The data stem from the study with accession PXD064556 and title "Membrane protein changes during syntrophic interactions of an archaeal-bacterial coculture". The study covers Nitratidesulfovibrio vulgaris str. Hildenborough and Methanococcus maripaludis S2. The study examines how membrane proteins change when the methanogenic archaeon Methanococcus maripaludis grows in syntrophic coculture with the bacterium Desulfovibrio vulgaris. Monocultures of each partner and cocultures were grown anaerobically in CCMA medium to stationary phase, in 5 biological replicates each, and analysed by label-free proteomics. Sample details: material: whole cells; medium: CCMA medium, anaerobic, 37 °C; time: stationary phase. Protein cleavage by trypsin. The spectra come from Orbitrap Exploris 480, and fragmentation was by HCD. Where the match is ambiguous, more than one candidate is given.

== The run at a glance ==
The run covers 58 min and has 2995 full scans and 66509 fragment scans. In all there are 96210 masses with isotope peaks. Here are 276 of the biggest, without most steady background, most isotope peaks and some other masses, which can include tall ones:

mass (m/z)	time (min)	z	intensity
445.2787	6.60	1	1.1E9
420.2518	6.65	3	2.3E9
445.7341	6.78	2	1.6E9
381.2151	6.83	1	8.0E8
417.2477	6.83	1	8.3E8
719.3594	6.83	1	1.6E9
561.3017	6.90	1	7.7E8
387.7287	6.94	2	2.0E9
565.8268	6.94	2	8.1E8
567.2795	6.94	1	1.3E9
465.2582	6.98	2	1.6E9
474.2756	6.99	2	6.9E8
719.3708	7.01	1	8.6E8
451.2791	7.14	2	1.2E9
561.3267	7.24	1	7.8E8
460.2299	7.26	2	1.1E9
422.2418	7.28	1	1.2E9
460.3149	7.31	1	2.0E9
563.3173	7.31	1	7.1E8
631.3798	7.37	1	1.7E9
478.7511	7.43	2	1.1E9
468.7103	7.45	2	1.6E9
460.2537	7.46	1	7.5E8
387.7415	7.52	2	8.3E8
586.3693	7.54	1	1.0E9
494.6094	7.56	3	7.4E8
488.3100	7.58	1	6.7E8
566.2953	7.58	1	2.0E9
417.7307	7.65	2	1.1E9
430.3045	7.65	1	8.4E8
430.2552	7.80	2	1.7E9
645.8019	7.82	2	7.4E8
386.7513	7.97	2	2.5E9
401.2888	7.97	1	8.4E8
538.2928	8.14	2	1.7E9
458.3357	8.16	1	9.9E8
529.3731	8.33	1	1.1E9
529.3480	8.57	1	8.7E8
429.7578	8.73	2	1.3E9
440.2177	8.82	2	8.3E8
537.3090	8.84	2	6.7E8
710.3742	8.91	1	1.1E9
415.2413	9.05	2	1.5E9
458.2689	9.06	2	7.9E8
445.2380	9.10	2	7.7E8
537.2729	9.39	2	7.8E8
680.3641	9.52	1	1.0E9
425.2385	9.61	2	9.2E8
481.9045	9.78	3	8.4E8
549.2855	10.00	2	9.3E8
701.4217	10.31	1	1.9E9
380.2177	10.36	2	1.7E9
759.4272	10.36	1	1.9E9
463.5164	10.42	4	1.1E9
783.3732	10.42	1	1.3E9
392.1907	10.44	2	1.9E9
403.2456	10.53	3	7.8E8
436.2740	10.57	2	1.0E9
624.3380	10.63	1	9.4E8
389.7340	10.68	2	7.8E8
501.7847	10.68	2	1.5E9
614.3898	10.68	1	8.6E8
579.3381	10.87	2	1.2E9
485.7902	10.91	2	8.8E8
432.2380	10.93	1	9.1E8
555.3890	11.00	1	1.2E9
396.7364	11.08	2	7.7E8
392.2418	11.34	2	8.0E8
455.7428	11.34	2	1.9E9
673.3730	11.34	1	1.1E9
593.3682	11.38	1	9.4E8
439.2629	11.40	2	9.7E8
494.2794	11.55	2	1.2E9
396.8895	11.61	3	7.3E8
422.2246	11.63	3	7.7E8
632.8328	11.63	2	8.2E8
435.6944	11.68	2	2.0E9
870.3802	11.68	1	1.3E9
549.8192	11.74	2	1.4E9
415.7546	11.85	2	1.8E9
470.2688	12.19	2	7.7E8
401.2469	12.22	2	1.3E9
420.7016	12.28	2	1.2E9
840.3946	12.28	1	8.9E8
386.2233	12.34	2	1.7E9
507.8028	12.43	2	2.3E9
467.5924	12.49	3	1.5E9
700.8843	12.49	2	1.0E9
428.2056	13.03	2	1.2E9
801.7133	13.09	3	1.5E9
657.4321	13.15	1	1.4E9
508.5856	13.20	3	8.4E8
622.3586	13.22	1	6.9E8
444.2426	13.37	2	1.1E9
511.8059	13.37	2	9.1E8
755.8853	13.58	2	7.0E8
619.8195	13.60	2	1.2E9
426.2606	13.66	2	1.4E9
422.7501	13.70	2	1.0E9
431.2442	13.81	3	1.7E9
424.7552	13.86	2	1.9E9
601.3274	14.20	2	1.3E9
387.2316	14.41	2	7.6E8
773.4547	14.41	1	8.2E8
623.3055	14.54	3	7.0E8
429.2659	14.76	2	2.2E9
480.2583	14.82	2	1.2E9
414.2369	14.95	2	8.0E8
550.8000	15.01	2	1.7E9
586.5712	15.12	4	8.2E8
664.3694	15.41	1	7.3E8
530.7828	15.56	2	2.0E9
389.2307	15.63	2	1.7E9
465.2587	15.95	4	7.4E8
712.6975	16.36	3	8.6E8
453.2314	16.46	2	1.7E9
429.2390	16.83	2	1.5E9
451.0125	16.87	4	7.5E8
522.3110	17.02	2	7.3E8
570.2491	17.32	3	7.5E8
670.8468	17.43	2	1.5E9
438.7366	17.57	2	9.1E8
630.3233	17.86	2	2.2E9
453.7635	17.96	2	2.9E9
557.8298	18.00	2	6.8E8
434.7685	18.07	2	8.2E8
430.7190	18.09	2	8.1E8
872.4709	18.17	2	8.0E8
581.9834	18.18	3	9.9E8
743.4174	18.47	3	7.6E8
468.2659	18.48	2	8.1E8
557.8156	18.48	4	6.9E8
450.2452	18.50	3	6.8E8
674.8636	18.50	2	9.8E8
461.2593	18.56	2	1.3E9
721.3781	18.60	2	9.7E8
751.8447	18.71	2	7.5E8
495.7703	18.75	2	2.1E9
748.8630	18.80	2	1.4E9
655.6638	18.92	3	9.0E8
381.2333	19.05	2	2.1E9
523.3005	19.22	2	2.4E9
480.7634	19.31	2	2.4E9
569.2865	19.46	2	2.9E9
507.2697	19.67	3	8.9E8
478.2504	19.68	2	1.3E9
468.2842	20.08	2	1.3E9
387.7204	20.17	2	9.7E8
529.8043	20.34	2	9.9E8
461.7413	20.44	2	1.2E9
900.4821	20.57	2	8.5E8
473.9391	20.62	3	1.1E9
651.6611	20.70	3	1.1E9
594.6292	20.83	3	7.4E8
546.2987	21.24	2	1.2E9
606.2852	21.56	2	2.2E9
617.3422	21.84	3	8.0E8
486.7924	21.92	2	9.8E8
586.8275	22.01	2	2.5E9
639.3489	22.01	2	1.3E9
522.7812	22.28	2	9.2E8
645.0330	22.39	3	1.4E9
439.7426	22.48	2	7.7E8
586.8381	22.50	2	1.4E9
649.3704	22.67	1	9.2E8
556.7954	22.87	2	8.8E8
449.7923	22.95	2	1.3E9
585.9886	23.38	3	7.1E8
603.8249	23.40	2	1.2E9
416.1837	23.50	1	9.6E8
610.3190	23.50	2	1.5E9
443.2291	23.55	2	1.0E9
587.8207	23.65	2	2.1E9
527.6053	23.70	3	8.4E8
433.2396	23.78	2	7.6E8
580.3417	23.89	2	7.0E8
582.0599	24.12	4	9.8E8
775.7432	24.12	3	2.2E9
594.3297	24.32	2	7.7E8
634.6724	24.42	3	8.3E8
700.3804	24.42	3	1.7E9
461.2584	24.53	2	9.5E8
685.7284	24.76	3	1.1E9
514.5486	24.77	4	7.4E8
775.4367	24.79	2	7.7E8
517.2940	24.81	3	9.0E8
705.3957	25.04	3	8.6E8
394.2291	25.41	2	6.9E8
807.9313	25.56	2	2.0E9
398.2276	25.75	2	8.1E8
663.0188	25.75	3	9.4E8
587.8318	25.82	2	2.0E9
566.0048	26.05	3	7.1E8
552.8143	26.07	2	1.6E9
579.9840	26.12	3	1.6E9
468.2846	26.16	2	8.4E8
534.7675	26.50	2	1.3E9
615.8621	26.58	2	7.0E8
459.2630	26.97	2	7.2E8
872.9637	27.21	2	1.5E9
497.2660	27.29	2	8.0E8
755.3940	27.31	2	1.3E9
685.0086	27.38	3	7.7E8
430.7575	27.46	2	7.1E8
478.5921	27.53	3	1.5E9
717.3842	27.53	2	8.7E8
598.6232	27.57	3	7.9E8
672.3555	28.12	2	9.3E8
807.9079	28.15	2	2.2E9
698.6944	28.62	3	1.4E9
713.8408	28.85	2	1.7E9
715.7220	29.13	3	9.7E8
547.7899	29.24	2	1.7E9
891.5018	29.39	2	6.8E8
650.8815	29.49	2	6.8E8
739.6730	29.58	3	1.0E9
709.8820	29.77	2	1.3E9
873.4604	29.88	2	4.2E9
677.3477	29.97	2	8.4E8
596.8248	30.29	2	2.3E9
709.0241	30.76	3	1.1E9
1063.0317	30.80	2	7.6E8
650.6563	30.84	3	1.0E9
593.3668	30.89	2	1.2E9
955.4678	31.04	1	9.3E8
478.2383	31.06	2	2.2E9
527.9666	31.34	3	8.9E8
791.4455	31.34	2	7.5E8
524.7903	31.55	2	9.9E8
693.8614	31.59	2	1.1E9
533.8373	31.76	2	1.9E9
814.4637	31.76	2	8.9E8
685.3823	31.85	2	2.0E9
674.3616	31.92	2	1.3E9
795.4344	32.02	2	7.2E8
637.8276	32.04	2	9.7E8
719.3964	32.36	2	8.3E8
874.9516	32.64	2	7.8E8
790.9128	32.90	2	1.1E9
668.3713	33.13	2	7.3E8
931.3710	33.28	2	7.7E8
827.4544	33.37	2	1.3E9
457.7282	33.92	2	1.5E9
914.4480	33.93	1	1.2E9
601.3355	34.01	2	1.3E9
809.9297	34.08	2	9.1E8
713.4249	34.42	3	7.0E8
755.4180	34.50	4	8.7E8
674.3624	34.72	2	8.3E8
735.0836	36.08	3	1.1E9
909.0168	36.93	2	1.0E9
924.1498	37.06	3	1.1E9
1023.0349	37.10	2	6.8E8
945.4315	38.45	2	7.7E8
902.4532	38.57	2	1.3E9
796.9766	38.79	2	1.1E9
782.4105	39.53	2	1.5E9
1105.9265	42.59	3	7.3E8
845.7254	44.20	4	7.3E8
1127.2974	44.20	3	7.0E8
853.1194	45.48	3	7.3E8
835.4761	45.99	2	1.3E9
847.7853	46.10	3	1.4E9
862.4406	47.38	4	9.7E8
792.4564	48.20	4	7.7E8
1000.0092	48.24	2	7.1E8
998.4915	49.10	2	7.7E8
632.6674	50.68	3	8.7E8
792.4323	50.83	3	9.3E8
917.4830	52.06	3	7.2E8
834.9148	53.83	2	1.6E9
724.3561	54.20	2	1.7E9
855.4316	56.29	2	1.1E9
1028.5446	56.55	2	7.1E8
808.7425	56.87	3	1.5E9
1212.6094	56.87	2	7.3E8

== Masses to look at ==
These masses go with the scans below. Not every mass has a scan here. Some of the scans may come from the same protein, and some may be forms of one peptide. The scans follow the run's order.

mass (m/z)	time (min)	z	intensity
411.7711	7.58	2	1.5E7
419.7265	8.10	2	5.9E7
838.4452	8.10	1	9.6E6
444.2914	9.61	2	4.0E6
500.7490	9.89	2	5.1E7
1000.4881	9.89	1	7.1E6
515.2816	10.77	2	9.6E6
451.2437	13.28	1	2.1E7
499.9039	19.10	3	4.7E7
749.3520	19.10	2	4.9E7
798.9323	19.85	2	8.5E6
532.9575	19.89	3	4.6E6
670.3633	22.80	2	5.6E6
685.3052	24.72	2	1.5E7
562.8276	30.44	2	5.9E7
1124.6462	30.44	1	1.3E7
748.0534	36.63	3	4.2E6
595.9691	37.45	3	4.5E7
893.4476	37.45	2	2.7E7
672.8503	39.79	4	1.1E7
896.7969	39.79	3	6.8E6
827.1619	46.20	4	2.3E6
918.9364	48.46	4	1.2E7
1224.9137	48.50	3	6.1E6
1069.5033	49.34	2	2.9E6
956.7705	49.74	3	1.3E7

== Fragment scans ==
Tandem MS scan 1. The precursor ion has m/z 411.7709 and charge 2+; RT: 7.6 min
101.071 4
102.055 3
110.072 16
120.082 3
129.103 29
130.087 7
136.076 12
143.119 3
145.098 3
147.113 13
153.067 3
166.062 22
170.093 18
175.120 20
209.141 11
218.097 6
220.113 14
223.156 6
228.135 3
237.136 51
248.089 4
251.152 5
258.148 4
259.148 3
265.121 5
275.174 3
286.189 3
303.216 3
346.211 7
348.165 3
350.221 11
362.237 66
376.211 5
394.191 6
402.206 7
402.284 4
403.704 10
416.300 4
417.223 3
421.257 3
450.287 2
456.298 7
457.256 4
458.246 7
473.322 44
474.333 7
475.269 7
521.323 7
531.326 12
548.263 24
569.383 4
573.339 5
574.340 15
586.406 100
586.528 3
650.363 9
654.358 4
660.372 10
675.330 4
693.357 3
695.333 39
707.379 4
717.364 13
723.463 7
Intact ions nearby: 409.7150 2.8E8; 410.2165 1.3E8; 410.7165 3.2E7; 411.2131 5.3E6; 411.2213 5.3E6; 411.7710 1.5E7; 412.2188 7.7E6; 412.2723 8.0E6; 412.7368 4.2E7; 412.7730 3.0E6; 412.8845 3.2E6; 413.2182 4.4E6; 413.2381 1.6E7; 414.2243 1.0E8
Assigned peaks: 175.120 (y1), 303.216 (y2), 402.284 (y3), 473.322 (y4), 586.406 (y5), 723.463 (y6), 362.237 (y6++), 237.136 (b2), 350.221 (b3), 421.257 (b4), 286.189 (y2-NH3), 456.298 (y4-NH3), 569.383 (y5-NH3), 209.141 (a2), 223.156 (int HI-CO), 251.152 (int HI), 110.072 (imm(H))
ID: VHIAVKR
Probability: 99%
From: DNA-directed RNA polymerase subunit beta (rpoB, Q727C7, Nitratidesulfovibrio vulgaris)

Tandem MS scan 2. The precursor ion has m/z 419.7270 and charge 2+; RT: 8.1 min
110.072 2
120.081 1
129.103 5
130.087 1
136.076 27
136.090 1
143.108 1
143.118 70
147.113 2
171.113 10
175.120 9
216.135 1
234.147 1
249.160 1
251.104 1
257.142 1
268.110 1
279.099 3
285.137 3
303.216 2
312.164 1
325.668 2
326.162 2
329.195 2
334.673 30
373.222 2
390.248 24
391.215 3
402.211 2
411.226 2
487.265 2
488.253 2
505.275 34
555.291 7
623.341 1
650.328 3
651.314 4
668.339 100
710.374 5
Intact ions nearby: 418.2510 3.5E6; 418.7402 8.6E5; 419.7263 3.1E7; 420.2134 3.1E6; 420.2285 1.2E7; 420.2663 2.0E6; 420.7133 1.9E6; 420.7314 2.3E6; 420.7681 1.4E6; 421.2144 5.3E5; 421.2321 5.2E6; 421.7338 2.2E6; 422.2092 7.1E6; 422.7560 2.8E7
Assigned peaks: 175.120 (y1), 303.216 (y2), 390.248 (y3), 505.275 (y4), 668.339 (y5), 334.673 (y5++), 391.215 (y6++), 171.113 (b2), 373.222 (y3-NH3), 487.265 (y4-H2O), 488.253 (y4-NH3), 650.328 (y5-H2O), 651.314 (y5-NH3), 325.668 (y5-H2O++), 326.162 (y5-NH3++), 143.118 (a2), 216.135 (int SK), 251.104 (int YD-CO), 279.099 (int YD), 136.076 (imm(Y))
ID: GIYDSKR
Probability: 99%
From: DNA-directed RNA polymerase subunit beta (rpoB, Q727C7, Nitratidesulfovibrio vulgaris)

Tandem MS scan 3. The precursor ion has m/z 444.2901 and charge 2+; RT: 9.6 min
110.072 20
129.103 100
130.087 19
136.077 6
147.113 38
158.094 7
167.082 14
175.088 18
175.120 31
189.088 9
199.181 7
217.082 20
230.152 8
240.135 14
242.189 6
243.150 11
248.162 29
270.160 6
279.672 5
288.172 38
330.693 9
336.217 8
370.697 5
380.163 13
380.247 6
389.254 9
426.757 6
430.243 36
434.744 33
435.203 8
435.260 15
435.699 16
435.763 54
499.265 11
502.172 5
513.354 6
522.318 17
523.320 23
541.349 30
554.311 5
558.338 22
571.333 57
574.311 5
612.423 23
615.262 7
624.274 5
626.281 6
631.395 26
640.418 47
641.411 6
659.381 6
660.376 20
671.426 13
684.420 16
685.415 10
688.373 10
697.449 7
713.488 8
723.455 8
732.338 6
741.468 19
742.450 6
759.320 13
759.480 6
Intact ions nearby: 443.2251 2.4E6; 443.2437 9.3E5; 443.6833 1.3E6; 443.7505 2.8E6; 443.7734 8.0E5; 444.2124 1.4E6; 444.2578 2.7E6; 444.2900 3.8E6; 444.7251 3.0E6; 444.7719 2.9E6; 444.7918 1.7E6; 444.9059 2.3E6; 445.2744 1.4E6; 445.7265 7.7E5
Assigned peaks: 147.113 (y1), 248.162 (y2), 541.349 (b5), 640.418 (b6), 741.468 (b7), 129.103 (y1-H2O), 130.087 (y1-NH3), 230.152 (y2-H2O), 723.455 (b7-H2O), 513.354 (a5), 612.423 (a6)
ID: LRTGIVTK
Probability: 90%
From: DNA-directed RNA polymerase subunit beta (rpoB, Q727C7, Nitratidesulfovibrio vulgaris)

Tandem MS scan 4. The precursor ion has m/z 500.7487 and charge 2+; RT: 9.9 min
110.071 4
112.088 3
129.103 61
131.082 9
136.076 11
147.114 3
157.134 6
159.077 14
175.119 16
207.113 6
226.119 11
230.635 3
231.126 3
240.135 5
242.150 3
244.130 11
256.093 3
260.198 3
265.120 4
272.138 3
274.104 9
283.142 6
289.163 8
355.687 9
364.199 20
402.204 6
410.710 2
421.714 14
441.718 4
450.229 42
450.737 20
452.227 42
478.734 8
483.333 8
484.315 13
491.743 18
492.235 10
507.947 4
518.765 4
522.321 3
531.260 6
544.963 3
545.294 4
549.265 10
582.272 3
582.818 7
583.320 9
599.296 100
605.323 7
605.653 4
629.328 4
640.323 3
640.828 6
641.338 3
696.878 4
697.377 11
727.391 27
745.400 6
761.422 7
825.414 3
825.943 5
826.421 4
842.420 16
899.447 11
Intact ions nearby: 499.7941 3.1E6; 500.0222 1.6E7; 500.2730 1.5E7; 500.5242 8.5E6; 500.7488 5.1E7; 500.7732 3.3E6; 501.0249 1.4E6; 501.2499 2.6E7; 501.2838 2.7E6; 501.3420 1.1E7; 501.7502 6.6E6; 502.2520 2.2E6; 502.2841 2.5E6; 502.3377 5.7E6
Assigned peaks: 175.119 (y1), 289.163 (y2), 452.227 (y3), 599.296 (y4), 727.391 (y5), 364.199 (y5++), 842.420 (y6), 421.714 (y6++), 899.447 (y7), 450.229 (y7++), 159.077 (b2), 274.104 (b3), 402.204 (b4), 549.265 (b5), 272.138 (y2-NH3), 582.272 (y4-NH3), 355.687 (y5-NH3++), 256.093 (b3-H2O), 531.260 (b5-H2O), 131.082 (a2), 491.743 (p-H2O++), 492.235 (p-NH3++), 244.130 (int DK), 112.088 (imm(R-NH3)), 136.076 (imm(Y))
ID: TGDKFYNR
Probability: 99%
From: DNA-directed RNA polymerase subunit beta (rpoB, Q727C7, Nitratidesulfovibrio vulgaris)

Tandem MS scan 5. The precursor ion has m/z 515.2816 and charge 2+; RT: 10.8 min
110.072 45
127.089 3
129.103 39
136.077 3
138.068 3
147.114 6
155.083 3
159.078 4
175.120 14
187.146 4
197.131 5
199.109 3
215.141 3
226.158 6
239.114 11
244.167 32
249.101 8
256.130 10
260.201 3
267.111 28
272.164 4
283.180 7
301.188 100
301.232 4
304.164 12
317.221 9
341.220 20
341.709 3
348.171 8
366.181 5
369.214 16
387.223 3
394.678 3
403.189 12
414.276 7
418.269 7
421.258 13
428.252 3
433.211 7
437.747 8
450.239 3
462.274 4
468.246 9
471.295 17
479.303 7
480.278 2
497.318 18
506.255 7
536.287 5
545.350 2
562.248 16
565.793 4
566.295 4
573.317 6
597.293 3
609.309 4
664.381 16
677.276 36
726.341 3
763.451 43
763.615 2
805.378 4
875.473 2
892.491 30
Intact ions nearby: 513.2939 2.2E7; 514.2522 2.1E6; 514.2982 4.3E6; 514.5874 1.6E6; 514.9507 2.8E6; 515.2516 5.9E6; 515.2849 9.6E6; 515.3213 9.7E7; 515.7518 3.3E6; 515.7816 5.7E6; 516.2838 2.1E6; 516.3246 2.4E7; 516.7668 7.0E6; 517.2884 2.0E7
Assigned peaks: 175.120 (y1), 421.258 (y3), 536.287 (y4), 664.381 (y5), 763.451 (y6), 892.491 (y7), 267.111 (b2), 366.181 (b3), 609.309 (b5), 875.473 (y7-NH3), 437.747 (y7-H2O++), 249.101 (b2-H2O), 348.171 (b3-H2O), 239.114 (a2), 110.072 (imm(H))
ID: HEVKDVFR
Probability: 99%
From: DNA-directed RNA polymerase subunit beta (rpoB, Q727C7, Nitratidesulfovibrio vulgaris)

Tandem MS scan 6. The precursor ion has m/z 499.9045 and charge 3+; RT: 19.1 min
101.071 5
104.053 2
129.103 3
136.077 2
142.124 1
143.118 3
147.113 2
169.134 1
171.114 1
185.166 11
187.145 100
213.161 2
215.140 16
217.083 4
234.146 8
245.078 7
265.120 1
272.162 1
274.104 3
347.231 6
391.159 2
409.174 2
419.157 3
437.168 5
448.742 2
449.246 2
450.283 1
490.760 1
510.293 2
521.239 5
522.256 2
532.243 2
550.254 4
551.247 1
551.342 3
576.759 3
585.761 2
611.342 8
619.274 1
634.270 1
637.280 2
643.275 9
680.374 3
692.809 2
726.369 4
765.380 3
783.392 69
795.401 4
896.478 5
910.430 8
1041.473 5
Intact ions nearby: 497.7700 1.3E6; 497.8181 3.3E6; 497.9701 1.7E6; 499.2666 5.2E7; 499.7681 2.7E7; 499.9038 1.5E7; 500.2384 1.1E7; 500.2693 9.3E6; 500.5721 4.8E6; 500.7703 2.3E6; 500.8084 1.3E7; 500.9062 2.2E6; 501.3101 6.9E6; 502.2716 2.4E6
Assigned peaks: 147.113 (y1), 450.283 (y3), 680.374 (y5), 795.401 (y6), 910.430 (y7), 1041.473 (y8), 521.239 (y8++), 585.761 (y9++), 643.275 (y10++), 692.809 (y11++), 213.161 (b2), 129.103 (y1-H2O), 576.759 (y9-H2O++), 634.270 (y10-H2O++), 185.166 (a2), 104.053 (imm(M))
ID: LVDEMDDETFRK
Probability: 99%
From: DNA-directed RNA polymerase subunit beta (rpoB, Q727C7, Nitratidesulfovibrio vulgaris)
Another precursor seems to contribute: TLGDTYLSK [z=2] - 215.140 (b2), 234.146 (y2), 272.162 (b3), 347.231 (y3), 510.293 (y4), 611.342 (y5), 726.369 (y6), 783.392 (y7), 896.478 (y8)

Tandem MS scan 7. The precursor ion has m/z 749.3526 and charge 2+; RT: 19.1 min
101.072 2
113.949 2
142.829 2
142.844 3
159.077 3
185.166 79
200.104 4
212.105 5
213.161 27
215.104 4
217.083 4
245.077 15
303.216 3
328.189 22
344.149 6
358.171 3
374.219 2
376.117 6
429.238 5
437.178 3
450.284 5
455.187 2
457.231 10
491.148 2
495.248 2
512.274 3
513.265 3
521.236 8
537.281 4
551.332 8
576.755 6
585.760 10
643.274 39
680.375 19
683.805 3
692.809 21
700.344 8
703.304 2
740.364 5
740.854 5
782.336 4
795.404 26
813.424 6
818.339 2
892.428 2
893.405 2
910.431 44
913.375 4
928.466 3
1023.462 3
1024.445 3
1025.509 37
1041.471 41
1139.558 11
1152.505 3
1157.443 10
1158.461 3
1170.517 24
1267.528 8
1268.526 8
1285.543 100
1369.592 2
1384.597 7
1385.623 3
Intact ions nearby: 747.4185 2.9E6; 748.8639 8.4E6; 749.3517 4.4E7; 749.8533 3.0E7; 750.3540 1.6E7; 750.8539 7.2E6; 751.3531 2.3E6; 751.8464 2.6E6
The same neutral mass as scan 6, in a different charge state and at about the same time. Shared peaks include scan 6's y5, y6, y7, y8, y8++, y9++, y10++ and y11++.
Assigned peaks: 303.216 (y2), 450.284 (y3), 551.332 (y4), 680.375 (y5), 795.404 (y6), 910.431 (y7), 1041.471 (y8), 521.236 (y8++), 1170.517 (y9), 585.760 (y9++), 1285.543 (y10), 643.274 (y10++), 692.809 (y11++), 213.161 (b2), 328.189 (b3), 457.231 (b4), 703.304 (b6), 892.428 (y7-H2O), 893.405 (y7-NH3), 1023.462 (y8-H2O), 1024.445 (y8-NH3), 1152.505 (y9-H2O), 576.755 (y9-H2O++), 1267.528 (y10-H2O), 1268.526 (y10-NH3), 683.805 (y11-H2O++), 185.166 (a2), 429.238 (a4), 215.104 (int VD), 217.083 (int DE-CO), 245.077 (int DE), 344.149 (int VDE), 376.117 (int DEM), 491.148 (int DEMD)
ID: LVDEMDDETFRK
Probability: 99%
From: DNA-directed RNA polymerase subunit beta (rpoB, Q727C7, Nitratidesulfovibrio vulgaris)
Another precursor seems to contribute: GTAQNPDIYYQAR [z=2] - 159.077 (b2), 358.171 (b4), 374.219 (y3), 537.281 (y4), 700.344 (y5), 813.424 (y6), 1025.509 (y8), 1139.558 (y9)

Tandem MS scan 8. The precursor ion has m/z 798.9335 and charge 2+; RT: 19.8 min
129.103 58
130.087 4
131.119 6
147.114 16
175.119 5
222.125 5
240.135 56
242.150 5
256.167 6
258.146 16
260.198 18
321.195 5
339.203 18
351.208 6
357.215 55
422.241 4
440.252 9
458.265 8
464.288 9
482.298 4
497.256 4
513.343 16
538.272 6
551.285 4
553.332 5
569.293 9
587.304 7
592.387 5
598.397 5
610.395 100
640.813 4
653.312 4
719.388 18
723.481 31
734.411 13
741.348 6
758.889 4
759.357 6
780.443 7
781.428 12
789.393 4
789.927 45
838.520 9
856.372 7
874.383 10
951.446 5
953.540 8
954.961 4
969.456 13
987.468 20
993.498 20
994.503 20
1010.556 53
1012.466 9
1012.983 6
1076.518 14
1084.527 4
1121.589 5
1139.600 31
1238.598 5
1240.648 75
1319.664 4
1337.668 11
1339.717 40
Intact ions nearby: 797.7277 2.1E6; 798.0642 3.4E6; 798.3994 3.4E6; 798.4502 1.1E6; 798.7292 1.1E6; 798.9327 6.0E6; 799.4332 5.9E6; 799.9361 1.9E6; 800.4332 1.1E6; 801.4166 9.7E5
Assigned peaks: 147.114 (y1), 260.198 (y2), 513.343 (y5), 610.395 (y6), 723.481 (y7), 953.540 (y9), 1010.556 (y10), 1139.600 (y11), 1240.648 (y12), 1339.717 (y13), 734.411 (y14++), 258.146 (b2), 357.215 (b3), 458.265 (b4), 587.304 (b5), 759.357 (b7), 874.383 (b8), 987.468 (b9), 1084.527 (b10), 1238.598 (b12), 1337.668 (b13), 129.103 (y1-H2O), 130.087 (y1-NH3), 1121.589 (y11-H2O), 240.135 (b2-H2O), 339.203 (b3-H2O), 440.252 (b4-H2O), 569.293 (b5-H2O), 741.348 (b7-H2O), 856.372 (b8-H2O), 969.456 (b9-H2O), 1319.664 (b13-H2O), 789.927 (p-H2O++), 464.288 (int PPGVI)
ID: EKVTEGDDLPPGVIK
Probability: 99%
From: DNA-directed RNA polymerase subunit beta (rpoB, Q727C7, Nitratidesulfovibrio vulgaris)

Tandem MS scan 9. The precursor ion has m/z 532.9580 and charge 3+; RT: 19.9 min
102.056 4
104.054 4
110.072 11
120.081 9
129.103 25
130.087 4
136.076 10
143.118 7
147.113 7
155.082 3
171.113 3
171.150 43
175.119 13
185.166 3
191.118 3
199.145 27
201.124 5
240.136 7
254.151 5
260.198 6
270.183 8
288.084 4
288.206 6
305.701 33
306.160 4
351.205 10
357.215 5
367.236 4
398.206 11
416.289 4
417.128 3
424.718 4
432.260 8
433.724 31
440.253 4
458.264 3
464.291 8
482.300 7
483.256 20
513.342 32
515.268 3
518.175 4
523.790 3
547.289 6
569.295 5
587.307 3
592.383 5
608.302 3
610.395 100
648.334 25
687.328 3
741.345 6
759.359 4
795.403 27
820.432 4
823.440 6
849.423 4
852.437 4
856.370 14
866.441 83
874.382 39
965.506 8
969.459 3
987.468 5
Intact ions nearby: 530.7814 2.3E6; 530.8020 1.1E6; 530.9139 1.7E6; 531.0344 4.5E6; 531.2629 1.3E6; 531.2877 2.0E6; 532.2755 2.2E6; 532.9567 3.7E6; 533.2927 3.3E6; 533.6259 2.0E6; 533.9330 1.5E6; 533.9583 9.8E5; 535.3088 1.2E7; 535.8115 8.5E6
The same neutral mass as scan 8, at another charge and at about the same time. Recurring here: that scan's b5, b7, b8, b9, y1, y2, y5 and y6.
Assigned peaks: 147.113 (y1), 260.198 (y2), 416.289 (y4), 513.342 (y5), 610.395 (y6), 305.701 (y6++), 357.215 (b3), 458.264 (b4), 587.307 (b5), 759.359 (b7), 874.382 (b8), 987.468 (b9), 129.103 (y1-H2O), 130.087 (y1-NH3), 240.136 (b2-H2O), 440.253 (b4-H2O), 569.295 (b5-H2O), 741.345 (b7-H2O), 856.370 (b8-H2O), 969.459 (b9-H2O), 102.056 (a1), 254.151 (int PGV), 270.183 (int GVI), 288.084 (int GDD), 351.205 (int PPGV), 367.236 (int PGVI), 417.128 (int EGDD), 464.291 (int PPGVI)
ID: EKVTEGDDLPPGVIK
Probability: 99%
From: DNA-directed RNA polymerase subunit beta (rpoB, Q727C7, Nitratidesulfovibrio vulgaris)

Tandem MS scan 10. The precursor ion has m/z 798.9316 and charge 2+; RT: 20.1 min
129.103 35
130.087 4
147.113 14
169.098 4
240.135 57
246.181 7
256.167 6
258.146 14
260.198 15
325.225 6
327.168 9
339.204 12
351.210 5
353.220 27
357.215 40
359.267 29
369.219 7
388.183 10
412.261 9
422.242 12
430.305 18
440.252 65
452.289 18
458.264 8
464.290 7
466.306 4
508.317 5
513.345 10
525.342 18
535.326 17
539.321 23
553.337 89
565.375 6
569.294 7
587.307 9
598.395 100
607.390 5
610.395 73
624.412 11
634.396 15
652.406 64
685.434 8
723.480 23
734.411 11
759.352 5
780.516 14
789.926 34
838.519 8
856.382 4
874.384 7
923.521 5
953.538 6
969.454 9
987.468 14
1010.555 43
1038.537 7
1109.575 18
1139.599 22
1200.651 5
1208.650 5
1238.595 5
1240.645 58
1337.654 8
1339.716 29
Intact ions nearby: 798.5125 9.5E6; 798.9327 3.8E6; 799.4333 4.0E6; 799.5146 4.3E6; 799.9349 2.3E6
Same neutral mass as scan 9, in a different charge state and at about the same time. The peaks in common include that scan's b5, b7, b8, b9, y1, y2, y5 and y6.
Assigned peaks: 147.113 (y1), 260.198 (y2), 359.267 (y3), 513.345 (y5), 610.395 (y6), 723.480 (y7), 953.538 (y9), 1010.555 (y10), 1139.599 (y11), 1240.645 (y12), 1339.716 (y13), 734.411 (y14++), 258.146 (b2), 357.215 (b3), 458.264 (b4), 587.307 (b5), 759.352 (b7), 874.384 (b8), 987.468 (b9), 1238.595 (b12), 1337.654 (b13), 129.103 (y1-H2O), 130.087 (y1-NH3), 240.135 (b2-H2O), 339.204 (b3-H2O), 440.252 (b4-H2O), 569.294 (b5-H2O), 969.454 (b9-H2O), 789.926 (p-H2O++), 464.290 (int PPGVI)
ID: EKVTEGDDLPPGVIK
Probability: 99%
From: DNA-directed RNA polymerase subunit beta (rpoB, Q727C7, Nitratidesulfovibrio vulgaris)

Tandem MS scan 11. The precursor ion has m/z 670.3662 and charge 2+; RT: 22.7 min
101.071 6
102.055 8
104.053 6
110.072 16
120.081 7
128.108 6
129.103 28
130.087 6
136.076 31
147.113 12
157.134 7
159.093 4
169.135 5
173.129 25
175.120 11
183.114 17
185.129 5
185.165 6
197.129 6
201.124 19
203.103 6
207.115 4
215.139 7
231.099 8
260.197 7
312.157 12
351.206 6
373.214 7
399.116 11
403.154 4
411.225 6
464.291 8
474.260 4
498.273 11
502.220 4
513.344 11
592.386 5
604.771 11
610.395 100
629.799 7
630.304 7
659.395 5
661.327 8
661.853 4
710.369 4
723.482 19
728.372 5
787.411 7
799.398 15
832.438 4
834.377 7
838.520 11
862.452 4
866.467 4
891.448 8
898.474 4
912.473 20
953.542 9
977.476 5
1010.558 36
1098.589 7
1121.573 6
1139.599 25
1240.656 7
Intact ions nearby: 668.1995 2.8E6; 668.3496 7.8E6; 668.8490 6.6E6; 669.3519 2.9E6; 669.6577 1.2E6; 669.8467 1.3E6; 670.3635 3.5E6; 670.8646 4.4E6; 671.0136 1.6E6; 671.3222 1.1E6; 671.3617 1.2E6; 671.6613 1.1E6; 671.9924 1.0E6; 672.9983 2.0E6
Compared with scan 10, the neutral mass is about 257.13 Da lighter. Shared peaks include scan 10's y2, y5, y6, y7, y9, y10, y11 and y12. Moved by the same mass: scan 10's b7 to 502.220 (b5 here).
Assigned peaks: 147.113 (y1), 260.197 (y2), 513.344 (y5), 610.395 (y6), 723.482 (y7), 838.520 (y8), 953.542 (y9), 1010.558 (y10), 1139.599 (y11), 1240.656 (y12), 201.124 (b2), 502.220 (b5), 129.103 (y1-H2O), 130.087 (y1-NH3), 1121.573 (y11-H2O), 183.114 (b2-H2O), 312.157 (b3-H2O), 173.129 (a2), 661.853 (p-NH3++), 203.103 (int TE-CO), 231.099 (int TE), 351.206 (int PPGV), 464.291 (int PPGVI), 102.055 (imm(E))
ID: VTEGDDLPPGVIK
Probability: 99%
From: DNA-directed RNA polymerase subunit beta (rpoB, Q727C7, Nitratidesulfovibrio vulgaris)

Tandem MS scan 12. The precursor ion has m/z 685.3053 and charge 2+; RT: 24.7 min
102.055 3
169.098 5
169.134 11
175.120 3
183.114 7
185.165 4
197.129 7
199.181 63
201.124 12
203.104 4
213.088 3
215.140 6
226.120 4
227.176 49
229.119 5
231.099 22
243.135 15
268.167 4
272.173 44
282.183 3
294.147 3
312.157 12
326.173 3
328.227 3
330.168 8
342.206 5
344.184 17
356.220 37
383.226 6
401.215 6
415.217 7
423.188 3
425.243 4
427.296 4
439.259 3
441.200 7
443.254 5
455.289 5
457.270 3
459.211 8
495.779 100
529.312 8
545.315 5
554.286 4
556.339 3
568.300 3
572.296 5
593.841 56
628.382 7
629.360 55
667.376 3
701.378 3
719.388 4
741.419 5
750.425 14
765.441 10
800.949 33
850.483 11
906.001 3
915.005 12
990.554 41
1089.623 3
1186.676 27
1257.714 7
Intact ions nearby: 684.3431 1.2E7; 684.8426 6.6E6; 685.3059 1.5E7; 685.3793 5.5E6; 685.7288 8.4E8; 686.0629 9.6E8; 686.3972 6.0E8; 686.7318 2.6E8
Assigned peaks: 175.120 (y1), 185.165 (a2), 102.055 (imm(E))
ID: LVDEMDDETFR
Probability: 60%
From: DNA-directed RNA polymerase subunit beta (rpoB, Q727C7, Nitratidesulfovibrio vulgaris), if the peptide is right
Another precursor seems to contribute: LLEVTEIAPVPQHVKEPR [z=3] - 227.176 (b2), 272.173 (y2), 356.220 (b3), 401.215 (y3), 455.289 (b4), 529.312 (y4), 628.382 (y5), 765.441 (y6), 990.554 (y8), 1089.623 (y9), 1186.676 (y10), 1257.714 (y11)

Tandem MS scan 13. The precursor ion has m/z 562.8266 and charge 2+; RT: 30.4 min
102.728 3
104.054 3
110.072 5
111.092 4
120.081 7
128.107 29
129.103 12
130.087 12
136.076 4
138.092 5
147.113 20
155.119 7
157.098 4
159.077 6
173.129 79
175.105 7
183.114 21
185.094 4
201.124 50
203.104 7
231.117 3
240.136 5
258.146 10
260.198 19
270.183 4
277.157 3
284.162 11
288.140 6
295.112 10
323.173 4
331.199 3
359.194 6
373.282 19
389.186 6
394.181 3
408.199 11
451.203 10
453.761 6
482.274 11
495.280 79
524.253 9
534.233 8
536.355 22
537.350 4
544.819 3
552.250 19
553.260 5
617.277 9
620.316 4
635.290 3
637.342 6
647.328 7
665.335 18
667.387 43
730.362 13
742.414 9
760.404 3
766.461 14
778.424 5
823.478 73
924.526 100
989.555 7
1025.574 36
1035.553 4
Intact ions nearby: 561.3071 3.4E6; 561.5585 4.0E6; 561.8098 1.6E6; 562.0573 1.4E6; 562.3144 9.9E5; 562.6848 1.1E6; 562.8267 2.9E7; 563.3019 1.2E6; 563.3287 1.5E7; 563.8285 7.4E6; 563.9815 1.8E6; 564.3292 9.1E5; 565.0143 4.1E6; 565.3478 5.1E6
Assigned peaks: 147.113 (y1), 260.198 (y2), 373.282 (y3), 667.387 (y5), 766.461 (y6), 823.478 (y7), 924.526 (y8), 1025.574 (y9), 201.124 (b2), 359.194 (b4), 129.103 (y1-H2O), 130.087 (y1-NH3), 453.761 (y8-H2O++), 183.114 (b2-H2O), 284.162 (b3-H2O), 173.129 (a2), 331.199 (a4), 157.098 (int GV), 159.077 (int TG), 185.094 (int TT-H2O), 203.104 (int TT), 231.117 (int VM), 240.136 (int TGV-H2O), 258.146 (int TGV), 277.157 (int YI), 288.140 (int GVM), 295.112 (int MY), 389.186 (int TGVM), 394.181 (int VMY), 408.199 (int MYI), 451.203 (int GVMY), 104.054 (imm(M)), 136.076 (imm(Y))
ID: VTTGVMYILK
Probability: 99%
From: DNA-directed RNA polymerase subunit beta (rpoB, Q727C7, Nitratidesulfovibrio vulgaris)

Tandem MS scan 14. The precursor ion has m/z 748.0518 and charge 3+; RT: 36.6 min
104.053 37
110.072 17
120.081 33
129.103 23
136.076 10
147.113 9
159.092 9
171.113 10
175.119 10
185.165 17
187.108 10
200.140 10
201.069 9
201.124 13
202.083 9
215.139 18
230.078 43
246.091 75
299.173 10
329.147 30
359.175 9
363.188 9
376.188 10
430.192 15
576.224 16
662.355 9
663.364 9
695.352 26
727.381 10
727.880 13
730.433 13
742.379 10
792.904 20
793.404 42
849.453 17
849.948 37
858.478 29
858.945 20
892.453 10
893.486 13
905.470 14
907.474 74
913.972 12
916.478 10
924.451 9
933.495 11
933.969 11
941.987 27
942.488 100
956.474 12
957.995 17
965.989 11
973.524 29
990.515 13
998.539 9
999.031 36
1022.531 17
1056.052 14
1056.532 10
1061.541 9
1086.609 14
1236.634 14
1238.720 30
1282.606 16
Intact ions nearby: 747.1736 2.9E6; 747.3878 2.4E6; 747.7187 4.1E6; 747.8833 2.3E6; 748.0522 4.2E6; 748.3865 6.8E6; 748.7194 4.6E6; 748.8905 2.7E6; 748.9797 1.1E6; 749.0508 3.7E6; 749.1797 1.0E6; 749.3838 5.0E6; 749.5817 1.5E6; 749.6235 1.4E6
Assigned peaks: 175.119 (y1), 973.524 (y9), 1086.609 (y10), 727.381 (y13++), 792.904 (y14++), 849.453 (y15++), 941.987 (y17++), 998.539 (y18++), 246.091 (b2), 359.175 (b3), 299.173 (int IGQ), 104.053 (imm(M)), 110.072 (imm(H)), 159.092 (imm(W)), 727.880 (y13++ isotope), 793.404 (y14++ isotope), 849.948 (y15++ isotope), 942.488 (y17++ isotope)
ID: MNIGQIMETHLGWGAKELGR isolated at M+1
Probability: 60%
Lower-ranked matches: MNIGQ(deam)IMETHLGWGAKELGR (confidence 30%)
The 1 Da shift has two readings: isotope or deamidation.
From: DNA-directed RNA polymerase subunit beta (rpoB, Q727C7, Nitratidesulfovibrio vulgaris)

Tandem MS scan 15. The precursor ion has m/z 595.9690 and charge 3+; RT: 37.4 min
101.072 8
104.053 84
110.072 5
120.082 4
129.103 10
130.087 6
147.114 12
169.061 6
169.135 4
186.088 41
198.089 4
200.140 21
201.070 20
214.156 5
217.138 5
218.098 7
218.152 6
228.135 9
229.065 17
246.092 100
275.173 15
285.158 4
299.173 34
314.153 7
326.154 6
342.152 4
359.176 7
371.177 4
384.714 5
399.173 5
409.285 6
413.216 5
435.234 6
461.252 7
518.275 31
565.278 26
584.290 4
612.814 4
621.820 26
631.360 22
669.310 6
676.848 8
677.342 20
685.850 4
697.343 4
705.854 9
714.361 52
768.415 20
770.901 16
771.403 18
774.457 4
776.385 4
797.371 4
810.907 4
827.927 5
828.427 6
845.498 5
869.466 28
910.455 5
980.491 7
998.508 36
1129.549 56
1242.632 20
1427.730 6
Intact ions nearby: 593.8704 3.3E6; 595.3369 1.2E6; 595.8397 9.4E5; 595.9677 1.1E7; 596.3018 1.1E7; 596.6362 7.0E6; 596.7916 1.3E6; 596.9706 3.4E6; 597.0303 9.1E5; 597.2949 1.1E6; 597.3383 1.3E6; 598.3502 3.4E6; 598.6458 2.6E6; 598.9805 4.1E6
Assigned peaks: 147.114 (y1), 218.152 (y2), 275.173 (y3), 461.252 (y4), 518.275 (y5), 631.360 (y6), 768.415 (y7), 384.714 (y7++), 869.466 (y8), 435.234 (y8++), 998.508 (y9), 1129.549 (y10), 565.278 (y10++), 1242.632 (y11), 621.820 (y11++), 685.850 (y12++), 714.361 (y13++), 770.901 (y14++), 827.927 (y15++), 246.092 (b2), 359.176 (b3), 129.103 (y1-H2O), 130.087 (y1-NH3), 200.140 (y2-H2O), 980.491 (y9-H2O), 612.814 (y11-H2O++), 676.848 (y12-H2O++), 677.342 (y12-NH3++), 705.854 (y13-NH3++), 229.065 (b2-NH3), 342.152 (b3-NH3), 399.173 (b4-NH3), 218.098 (a2), 186.088 (int GQ), 228.135 (int NI), 285.158 (int NIG), 299.173 (int IGQ), 413.216 (int NIGQ), 101.072 (imm(Q)), 104.053 (imm(M)), 110.072 (imm(H)), 771.403 (y14++ isotope), 828.427 (y15++ isotope)
ID: MNIGQIMETHLGWGAK
Probability: 99%
From: DNA-directed RNA polymerase subunit beta (rpoB, Q727C7, Nitratidesulfovibrio vulgaris)

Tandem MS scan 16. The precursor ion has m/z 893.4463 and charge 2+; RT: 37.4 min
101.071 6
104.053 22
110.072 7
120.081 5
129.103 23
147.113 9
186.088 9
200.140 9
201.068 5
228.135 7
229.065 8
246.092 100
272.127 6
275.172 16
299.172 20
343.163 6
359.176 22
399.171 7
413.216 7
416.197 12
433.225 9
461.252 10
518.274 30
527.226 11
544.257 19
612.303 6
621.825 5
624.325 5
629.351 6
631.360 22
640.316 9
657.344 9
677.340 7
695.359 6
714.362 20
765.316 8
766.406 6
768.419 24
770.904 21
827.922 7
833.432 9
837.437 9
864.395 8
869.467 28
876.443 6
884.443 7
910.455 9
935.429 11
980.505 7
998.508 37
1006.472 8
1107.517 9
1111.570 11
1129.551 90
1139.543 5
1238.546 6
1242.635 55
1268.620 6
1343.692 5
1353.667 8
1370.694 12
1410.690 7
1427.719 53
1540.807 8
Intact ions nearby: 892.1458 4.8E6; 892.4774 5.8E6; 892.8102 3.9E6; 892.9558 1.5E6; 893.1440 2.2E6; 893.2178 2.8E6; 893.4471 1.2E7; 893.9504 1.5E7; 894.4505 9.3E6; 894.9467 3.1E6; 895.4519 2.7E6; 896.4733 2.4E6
Same neutral mass as scan 15, at another charge and at about the same time. The peaks in common include scan 15's y8, y9, y10, y11, y11++, y13++, y14++ and y15++.
Assigned peaks: 147.113 (y1), 275.172 (y3), 461.252 (y4), 518.274 (y5), 631.360 (y6), 768.419 (y7), 869.467 (y8), 998.508 (y9), 1129.551 (y10), 1242.635 (y11), 621.825 (y11++), 1370.694 (y12), 1427.719 (y13), 714.362 (y13++), 1540.807 (y14), 770.904 (y14++), 827.922 (y15++), 246.092 (b2), 359.176 (b3), 416.197 (b4), 544.257 (b5), 657.344 (b6), 1268.620 (b11), 129.103 (y1-H2O), 200.140 (y2-H2O), 980.505 (y9-H2O), 1353.667 (y12-NH3), 677.340 (y12-NH3++), 1410.690 (y13-NH3), 229.065 (b2-NH3), 399.171 (b4-NH3), 527.226 (b5-NH3), 640.316 (b6-NH3), 629.351 (a6), 884.443 (p-H2O++), 186.088 (int GQ), 228.135 (int NI), 299.172 (int IGQ), 413.216 (int NIGQ), 101.071 (imm(Q)), 104.053 (imm(M)), 110.072 (imm(H))
ID: MNIGQIMETHLGWGAK
Probability: 99%
From: DNA-directed RNA polymerase subunit beta (rpoB, Q727C7, Nitratidesulfovibrio vulgaris)

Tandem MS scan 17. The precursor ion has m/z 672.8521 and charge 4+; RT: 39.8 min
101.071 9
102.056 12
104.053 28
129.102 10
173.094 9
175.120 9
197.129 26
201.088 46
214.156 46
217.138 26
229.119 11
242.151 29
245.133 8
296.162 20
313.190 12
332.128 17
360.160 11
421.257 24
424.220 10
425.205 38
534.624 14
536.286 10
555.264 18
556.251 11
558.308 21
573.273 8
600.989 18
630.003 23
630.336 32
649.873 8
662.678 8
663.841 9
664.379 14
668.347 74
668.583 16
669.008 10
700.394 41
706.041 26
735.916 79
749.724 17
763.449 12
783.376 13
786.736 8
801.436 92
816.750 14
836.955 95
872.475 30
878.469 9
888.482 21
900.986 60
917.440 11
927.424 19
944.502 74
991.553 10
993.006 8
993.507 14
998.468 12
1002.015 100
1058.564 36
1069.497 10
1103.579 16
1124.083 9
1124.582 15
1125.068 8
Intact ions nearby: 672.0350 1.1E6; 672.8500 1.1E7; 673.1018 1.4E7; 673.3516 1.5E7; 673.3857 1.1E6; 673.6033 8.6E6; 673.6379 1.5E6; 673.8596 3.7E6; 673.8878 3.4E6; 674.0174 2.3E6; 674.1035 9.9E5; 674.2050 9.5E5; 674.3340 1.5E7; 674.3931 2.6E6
Relative to scan 5, this peptide measures about 1658.83 Da heavier. The peaks in common include scan 5's y1, y3, y4, y5 and y6.
Assigned peaks: 175.120 (y1), 421.257 (y3), 536.286 (y4), 664.379 (y5), 763.449 (y6), 649.873 (y10++), 700.394 (y11++), 735.916 (y12++), 801.436 (y13++), 534.624 (y13+++), 836.955 (y14++), 558.308 (y14+++), 872.475 (y15++), 900.986 (y16++), 600.989 (y16+++), 944.502 (y17++), 630.003 (y17+++), 1002.015 (y18++), 668.347 (y18+++), 1058.564 (y19++), 706.041 (y19+++), 1124.083 (y20++), 749.724 (y20+++), 242.151 (b2), 313.190 (b3), 573.273 (b5), 993.006 (y18-H2O++), 993.507 (y18-NH3++), 296.162 (b3-NH3), 424.220 (b4-H2O), 425.205 (b4-NH3), 555.264 (b5-H2O), 556.251 (b5-NH3), 783.376 (b7-H2O), 927.424 (b9-H2O), 998.468 (b10-H2O), 1069.497 (b11-H2O), 101.071 (a1), 214.156 (a2), 173.094 (int AT), 201.088 (int AE), 217.138 (int ML-CO), 229.119 (int LD), 245.133 (int ML), 332.128 (int AEM), 360.160 (int MLD), 102.056 (imm(E)), 104.053 (imm(M)), 630.336 (y17+++ isotope), 1124.582 (y20++ isotope)
ID: QLAEMLDSGAAMATLRHEVKDVFR
Probability: 99%
From: DNA-directed RNA polymerase subunit beta (rpoB, Q727C7, Nitratidesulfovibrio vulgaris)

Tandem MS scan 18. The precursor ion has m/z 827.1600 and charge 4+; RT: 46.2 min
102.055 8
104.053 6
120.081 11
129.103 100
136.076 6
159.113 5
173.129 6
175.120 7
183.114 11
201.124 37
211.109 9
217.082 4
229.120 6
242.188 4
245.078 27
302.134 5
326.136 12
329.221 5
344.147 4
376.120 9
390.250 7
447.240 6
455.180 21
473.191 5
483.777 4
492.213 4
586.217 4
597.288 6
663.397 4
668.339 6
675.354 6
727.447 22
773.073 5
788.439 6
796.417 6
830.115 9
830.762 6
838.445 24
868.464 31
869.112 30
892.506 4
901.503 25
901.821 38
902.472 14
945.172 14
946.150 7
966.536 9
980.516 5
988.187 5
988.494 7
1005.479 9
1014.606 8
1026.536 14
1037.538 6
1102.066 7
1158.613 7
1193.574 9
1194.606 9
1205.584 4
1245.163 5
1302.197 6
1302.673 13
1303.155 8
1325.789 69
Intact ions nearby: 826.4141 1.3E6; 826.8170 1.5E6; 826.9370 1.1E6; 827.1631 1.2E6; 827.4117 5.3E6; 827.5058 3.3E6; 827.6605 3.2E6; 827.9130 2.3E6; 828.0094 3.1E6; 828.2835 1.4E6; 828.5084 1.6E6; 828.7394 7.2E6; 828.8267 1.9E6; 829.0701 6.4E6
Against scan 2, this peptide measures about 2467.17 Da heavier. Shared peaks include scan 2's y1, y3 and y5.
Assigned peaks: 175.120 (y1), 390.250 (y3), 668.339 (y5), 838.445 (y7), 966.536 (y8), 483.777 (y8++), 1037.538 (y17++), 1102.066 (y18++), 1158.613 (y19++), 796.417 (y20+++), 830.115 (y21+++), 229.120 (b2), 344.147 (b3), 473.191 (b4), 211.109 (b2-H2O), 326.136 (b3-H2O), 455.180 (b4-H2O), 586.217 (b5-H2O), 102.055 (a1), 201.124 (a2), 376.120 (int DEM), 104.053 (imm(M)), 120.081 (imm(F)), 136.076 (imm(Y))
ID: EVDEMVDTALEDYDRQVAFLKGIYDSKR
Probability: 90%
From: DNA-directed RNA polymerase subunit beta (rpoB, Q727C7, Nitratidesulfovibrio vulgaris)
Another precursor seems to contribute: SLKPTLLLILDGWGK [z=2] - 329.221 (b3), 447.240 (y4), 675.354 (y6), 788.439 (y7), 1014.606 (y9), 1325.789 (y12)

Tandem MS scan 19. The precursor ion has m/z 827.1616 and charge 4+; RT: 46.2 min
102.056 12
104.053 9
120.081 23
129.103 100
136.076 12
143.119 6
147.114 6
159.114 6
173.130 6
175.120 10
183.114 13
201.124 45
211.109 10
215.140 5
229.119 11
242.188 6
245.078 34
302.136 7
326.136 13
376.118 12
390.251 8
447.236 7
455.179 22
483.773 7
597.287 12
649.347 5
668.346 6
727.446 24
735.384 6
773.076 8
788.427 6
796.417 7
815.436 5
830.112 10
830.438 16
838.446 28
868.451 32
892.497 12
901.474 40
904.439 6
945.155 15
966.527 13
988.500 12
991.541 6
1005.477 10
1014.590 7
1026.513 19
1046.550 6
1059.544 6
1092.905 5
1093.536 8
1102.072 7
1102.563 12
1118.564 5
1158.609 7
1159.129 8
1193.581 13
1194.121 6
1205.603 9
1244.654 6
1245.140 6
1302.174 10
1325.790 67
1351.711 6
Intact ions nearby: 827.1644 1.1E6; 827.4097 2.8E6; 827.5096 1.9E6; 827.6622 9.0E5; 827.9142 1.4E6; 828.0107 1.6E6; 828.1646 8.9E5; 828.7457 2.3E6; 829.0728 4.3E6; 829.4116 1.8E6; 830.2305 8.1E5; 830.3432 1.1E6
Same precursor as scan 18 and at about the same time. Recurring here: scan 18's y5, y7, y8, y8++, y18++, y19++, y20+++ and y21+++.
Assigned peaks: 175.120 (y1), 390.251 (y3), 668.346 (y5), 838.446 (y7), 966.527 (y8), 483.773 (y8++), 1102.072 (y18++), 1158.609 (y19++), 1194.121 (y20++), 796.417 (y20+++), 1244.654 (y21++), 830.112 (y21+++), 1302.174 (y22++), 868.451 (y22+++), 1351.711 (y23++), 901.474 (y23+++), 945.155 (y24+++), 1026.513 (y26+++), 1059.544 (y27+++), 229.119 (b2), 1093.536 (y18-NH3++), 211.109 (b2-H2O), 326.136 (b3-H2O), 455.179 (b4-H2O), 102.056 (a1), 201.124 (a2), 242.188 (int LK), 245.078 (int DE), 376.118 (int DEM), 104.053 (imm(M)), 120.081 (imm(F)), 136.076 (imm(Y))
ID: EVDEMVDTALEDYDRQVAFLKGIYDSKR
Probability: 99%
From: DNA-directed RNA polymerase subunit beta (rpoB, Q727C7, Nitratidesulfovibrio vulgaris)

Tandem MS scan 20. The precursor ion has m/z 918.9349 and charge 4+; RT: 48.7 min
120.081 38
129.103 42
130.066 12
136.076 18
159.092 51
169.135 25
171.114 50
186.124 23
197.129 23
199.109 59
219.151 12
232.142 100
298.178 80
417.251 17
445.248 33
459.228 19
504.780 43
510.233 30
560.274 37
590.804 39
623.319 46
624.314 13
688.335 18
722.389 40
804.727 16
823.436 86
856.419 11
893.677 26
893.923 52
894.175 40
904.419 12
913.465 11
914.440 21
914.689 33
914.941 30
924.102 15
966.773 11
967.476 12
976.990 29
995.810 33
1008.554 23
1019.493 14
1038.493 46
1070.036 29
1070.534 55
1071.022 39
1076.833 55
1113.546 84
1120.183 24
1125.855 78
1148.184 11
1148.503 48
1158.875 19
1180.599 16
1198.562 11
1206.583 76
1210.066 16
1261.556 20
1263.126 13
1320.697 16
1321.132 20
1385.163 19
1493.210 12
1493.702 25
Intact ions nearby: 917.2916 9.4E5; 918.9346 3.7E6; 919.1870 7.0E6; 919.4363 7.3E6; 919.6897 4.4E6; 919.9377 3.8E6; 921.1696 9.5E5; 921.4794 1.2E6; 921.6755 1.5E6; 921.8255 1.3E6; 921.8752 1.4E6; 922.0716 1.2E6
Assigned peaks: 232.142 (y2), 510.233 (y4), 623.319 (y5), 722.389 (y6), 823.436 (y7), 1008.554 (y9), 504.780 (y9++), 1180.599 (y11), 590.804 (y11++), 976.990 (y18++), 1070.036 (y19++), 1113.546 (y20++), 1206.583 (y21++), 804.727 (y21+++), 1263.126 (y22++), 1385.163 (y24++), 1493.210 (y26++), 995.810 (y26+++), 1019.493 (y27+++), 1038.493 (y28+++), 1076.833 (y29+++), 1125.855 (y30+++), 1158.875 (y31+++), 893.677 (y32++++), 199.109 (b2), 298.178 (b3), 445.248 (b4), 560.274 (b5), 688.335 (b7), 904.419 (b9), 1261.556 (b12), 171.114 (a2), 417.251 (a4), 914.440 (p-H2O++++), 914.689 (p-NH3++++), 169.135 (int PV-CO), 186.124 (int GK), 197.129 (int PV), 459.228 (int PVFD), 120.081 (imm(F)), 136.076 (imm(Y)), 159.092 (imm(W)), 893.923 (y32++++ isotope), 894.175 (y32++++ 2nd isotope), 914.941 (p-NH3++++ isotope), 1070.534 (y19++ isotope), 1493.702 (y26++ isotope)
ID: TPVFDGASEEDIWSWIERAGMDGDGKTVLYDGR
Probability: 99%
From: DNA-directed RNA polymerase subunit beta (rpoB, Q727C7, Nitratidesulfovibrio vulgaris)

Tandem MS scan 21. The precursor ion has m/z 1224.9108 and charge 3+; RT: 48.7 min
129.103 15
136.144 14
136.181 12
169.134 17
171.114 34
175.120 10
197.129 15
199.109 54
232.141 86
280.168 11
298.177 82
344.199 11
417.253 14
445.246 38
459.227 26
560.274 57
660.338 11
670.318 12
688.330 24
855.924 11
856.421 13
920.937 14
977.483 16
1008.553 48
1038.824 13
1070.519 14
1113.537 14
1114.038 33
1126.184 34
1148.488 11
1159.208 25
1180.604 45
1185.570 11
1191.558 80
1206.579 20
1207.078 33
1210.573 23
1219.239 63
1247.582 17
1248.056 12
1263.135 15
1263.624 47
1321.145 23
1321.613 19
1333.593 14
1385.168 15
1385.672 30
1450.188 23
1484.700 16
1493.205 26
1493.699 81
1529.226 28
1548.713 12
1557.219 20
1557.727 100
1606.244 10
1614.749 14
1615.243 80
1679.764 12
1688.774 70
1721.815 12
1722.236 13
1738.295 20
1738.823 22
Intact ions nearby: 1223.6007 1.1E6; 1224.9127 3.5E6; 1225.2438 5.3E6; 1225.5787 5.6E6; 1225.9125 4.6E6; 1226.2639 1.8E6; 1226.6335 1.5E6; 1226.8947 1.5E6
The same neutral mass as scan 20, in a different charge state and at about the same time. Recurring here: that scan's y2, y9, y11, y20++, y21++, y22++, y24++ and y26++.
Assigned peaks: 175.120 (y1), 232.141 (y2), 1008.553 (y9), 1180.604 (y11), 855.924 (y16++), 1113.537 (y20++), 1206.579 (y21++), 1263.135 (y22++), 1385.168 (y24++), 1493.205 (y26++), 1557.219 (y28++), 1614.749 (y29++), 199.109 (b2), 298.177 (b3), 445.246 (b4), 560.274 (b5), 688.330 (b7), 1148.488 (b11), 1484.700 (y26-NH3++), 1548.713 (y28-NH3++), 1606.244 (y29-NH3++), 1679.764 (y30-NH3++), 280.168 (b3-H2O), 670.318 (b7-H2O), 171.114 (a2), 417.253 (a4), 660.338 (a7), 1219.239 (p-NH3+++), 169.134 (int PV-CO), 197.129 (int PV), 344.199 (int PVF), 459.227 (int PVFD), 856.421 (y16++ isotope), 1114.038 (y20++ isotope), 1207.078 (y21++ isotope), 1385.672 (y24++ isotope), 1493.699 (y26++ isotope)
ID: TPVFDGASEEDIWSWIERAGMDGDGKTVLYDGR
Probability: 90%
From: DNA-directed RNA polymerase subunit beta (rpoB, Q727C7, Nitratidesulfovibrio vulgaris)

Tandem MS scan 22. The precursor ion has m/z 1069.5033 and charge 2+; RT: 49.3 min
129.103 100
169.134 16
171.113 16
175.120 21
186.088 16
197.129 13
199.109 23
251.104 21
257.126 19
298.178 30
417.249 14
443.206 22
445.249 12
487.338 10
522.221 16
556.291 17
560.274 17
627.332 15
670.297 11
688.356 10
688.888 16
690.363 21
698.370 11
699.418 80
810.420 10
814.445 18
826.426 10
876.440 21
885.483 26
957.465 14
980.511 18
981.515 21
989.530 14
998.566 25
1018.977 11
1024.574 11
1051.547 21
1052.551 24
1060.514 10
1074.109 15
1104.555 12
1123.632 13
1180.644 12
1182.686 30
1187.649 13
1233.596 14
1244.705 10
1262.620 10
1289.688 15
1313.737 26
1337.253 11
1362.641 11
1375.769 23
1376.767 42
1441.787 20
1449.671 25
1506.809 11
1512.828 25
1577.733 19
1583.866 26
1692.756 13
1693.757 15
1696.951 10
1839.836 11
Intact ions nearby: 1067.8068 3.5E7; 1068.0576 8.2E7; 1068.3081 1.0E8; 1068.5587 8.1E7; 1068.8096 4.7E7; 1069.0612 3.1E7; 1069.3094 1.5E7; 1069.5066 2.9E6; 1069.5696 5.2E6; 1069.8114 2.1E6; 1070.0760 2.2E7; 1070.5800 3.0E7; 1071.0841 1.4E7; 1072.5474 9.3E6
Assigned peaks: 175.120 (y1), 417.249 (y3), 690.363 (y5), 876.440 (y6), 989.530 (y7), 1104.555 (y8), 1233.596 (y9), 1362.641 (y10), 1449.671 (y11), 1577.733 (y13), 1692.756 (y14), 1839.836 (y15), 199.109 (b2), 298.178 (b3), 445.249 (b4), 560.274 (b5), 171.113 (a2), 1693.757 (y14 isotope)
ID: TPVFDGASEEDIWSWIER isolated at M+1
Probability: 99%
From: DNA-directed RNA polymerase subunit beta (rpoB, Q727C7, Nitratidesulfovibrio vulgaris)

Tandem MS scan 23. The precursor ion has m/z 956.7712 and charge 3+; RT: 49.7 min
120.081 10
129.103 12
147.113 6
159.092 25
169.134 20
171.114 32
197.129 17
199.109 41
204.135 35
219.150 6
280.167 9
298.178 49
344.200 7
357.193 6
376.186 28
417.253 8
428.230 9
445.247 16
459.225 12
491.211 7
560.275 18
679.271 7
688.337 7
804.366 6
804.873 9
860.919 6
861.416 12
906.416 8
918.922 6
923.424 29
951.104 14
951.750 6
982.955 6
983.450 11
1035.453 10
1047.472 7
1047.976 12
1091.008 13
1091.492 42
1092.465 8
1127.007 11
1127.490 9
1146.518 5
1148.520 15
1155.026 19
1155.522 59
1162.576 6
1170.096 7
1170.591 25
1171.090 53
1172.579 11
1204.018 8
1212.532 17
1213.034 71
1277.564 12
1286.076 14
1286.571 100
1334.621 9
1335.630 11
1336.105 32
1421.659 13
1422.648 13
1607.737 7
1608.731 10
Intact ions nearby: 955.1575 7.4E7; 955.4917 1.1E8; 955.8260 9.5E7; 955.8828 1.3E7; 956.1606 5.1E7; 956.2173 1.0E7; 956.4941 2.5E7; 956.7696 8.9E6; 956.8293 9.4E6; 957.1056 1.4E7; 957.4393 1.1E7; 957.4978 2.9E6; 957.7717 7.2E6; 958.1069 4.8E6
Relative to scan 20, the neutral mass is about 804.42 Da lighter. Recurring here: scan 20's b2, b3, b4, b5 and b7. Shifted by that mass, divided by the ion's charge: scan 20's y9 to 204.135 (y2 here), y11 to 376.186 (y4 here), y21++ to 804.366 (y14++ here), y22++ to 860.919 (y15++ here), y24++ to 982.955 (y17++ here).
Assigned peaks: 147.113 (y1), 204.135 (y2), 376.186 (y4), 491.211 (y5), 679.271 (y7), 906.416 (y9), 1035.453 (y10), 1334.621 (y12), 1421.659 (y13), 1607.737 (y14), 804.366 (y14++), 860.919 (y15++), 982.955 (y17++), 1047.472 (y18++), 1155.026 (y21++), 1212.532 (y22++), 1286.076 (y23++), 199.109 (b2), 298.178 (b3), 445.247 (b4), 560.275 (b5), 688.337 (b7), 129.103 (y1-H2O), 1146.518 (y21-NH3++), 1204.018 (y22-NH3++), 1277.564 (y23-NH3++), 280.167 (b3-H2O), 171.114 (a2), 417.253 (a4), 951.104 (p-NH3+++), 169.134 (int PV-CO), 197.129 (int PV), 344.200 (int PVF), 357.193 (int ERA), 459.225 (int PVFD), 120.081 (imm(F)), 159.092 (imm(W)), 804.873 (y14++ isotope), 983.450 (y17++ isotope), 1047.976 (y18++ isotope), 1335.630 (y12 isotope), 1608.731 (y14 isotope)
ID: TPVFDGASEEDIWSWIERAGMDGDGK
Probability: 99%
From: DNA-directed RNA polymerase subunit beta (rpoB, Q727C7, Nitratidesulfovibrio vulgaris)

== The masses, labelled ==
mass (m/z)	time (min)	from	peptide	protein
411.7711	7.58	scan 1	VHIAVKR	rpoB
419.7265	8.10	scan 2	GIYDSKR	rpoB
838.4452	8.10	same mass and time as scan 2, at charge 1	GIYDSKR	rpoB
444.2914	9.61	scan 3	LRTGIVTK	rpoB
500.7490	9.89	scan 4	TGDKFYNR	rpoB
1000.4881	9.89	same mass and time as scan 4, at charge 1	TGDKFYNR	rpoB
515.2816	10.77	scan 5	HEVKDVFR	rpoB
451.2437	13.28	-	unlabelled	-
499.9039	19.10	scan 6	LVDEMDDETFRK	rpoB
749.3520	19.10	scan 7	LVDEMDDETFRK	rpoB
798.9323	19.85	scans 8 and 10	EKVTEGDDLPPGVIK	rpoB
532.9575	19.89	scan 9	EKVTEGDDLPPGVIK	rpoB
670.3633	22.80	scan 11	VTEGDDLPPGVIK	rpoB
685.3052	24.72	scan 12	LVDEMDDETFR (uncertain)	rpoB, if the peptide is right
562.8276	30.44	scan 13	VTTGVMYILK	rpoB
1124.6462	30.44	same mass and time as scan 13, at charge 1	VTTGVMYILK	rpoB
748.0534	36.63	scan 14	MNIGQIMETHLGWGAKELGR isolated at M+1 (uncertain)	rpoB
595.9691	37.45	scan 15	MNIGQIMETHLGWGAK	rpoB
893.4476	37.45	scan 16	MNIGQIMETHLGWGAK	rpoB
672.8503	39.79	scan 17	QLAEMLDSGAAMATLRHEVKDVFR	rpoB
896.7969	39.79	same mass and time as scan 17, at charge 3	QLAEMLDSGAAMATLRHEVKDVFR	rpoB
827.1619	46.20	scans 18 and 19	EVDEMVDTALEDYDRQVAFLKGIYDSKR	rpoB
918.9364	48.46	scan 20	TPVFDGASEEDIWSWIERAGMDGDGKTVLYDGR	rpoB
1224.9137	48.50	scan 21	TPVFDGASEEDIWSWIERAGMDGDGKTVLYDGR	rpoB
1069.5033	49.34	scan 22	TPVFDGASEEDIWSWIER isolated at M+1	rpoB
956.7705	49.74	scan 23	TPVFDGASEEDIWSWIERAGMDGDGK	rpoB

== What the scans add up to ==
- Scans 1, 2, 3, 4, 5, 6, 7, 8, 9, 10, 11, 13, 14, 15, 16, 17, 18, 19, 20, 21, 22 and 23: 16 peptides of DNA-directed RNA polymerase subunit beta (rpoB, Q727C7, Nitratidesulfovibrio vulgaris). These scans cover residues 1024-1066, 1070-1076, 1125-1168, 1175-1186 and 1191-1249 of its 1372 residues. Scan 12 may belong here too.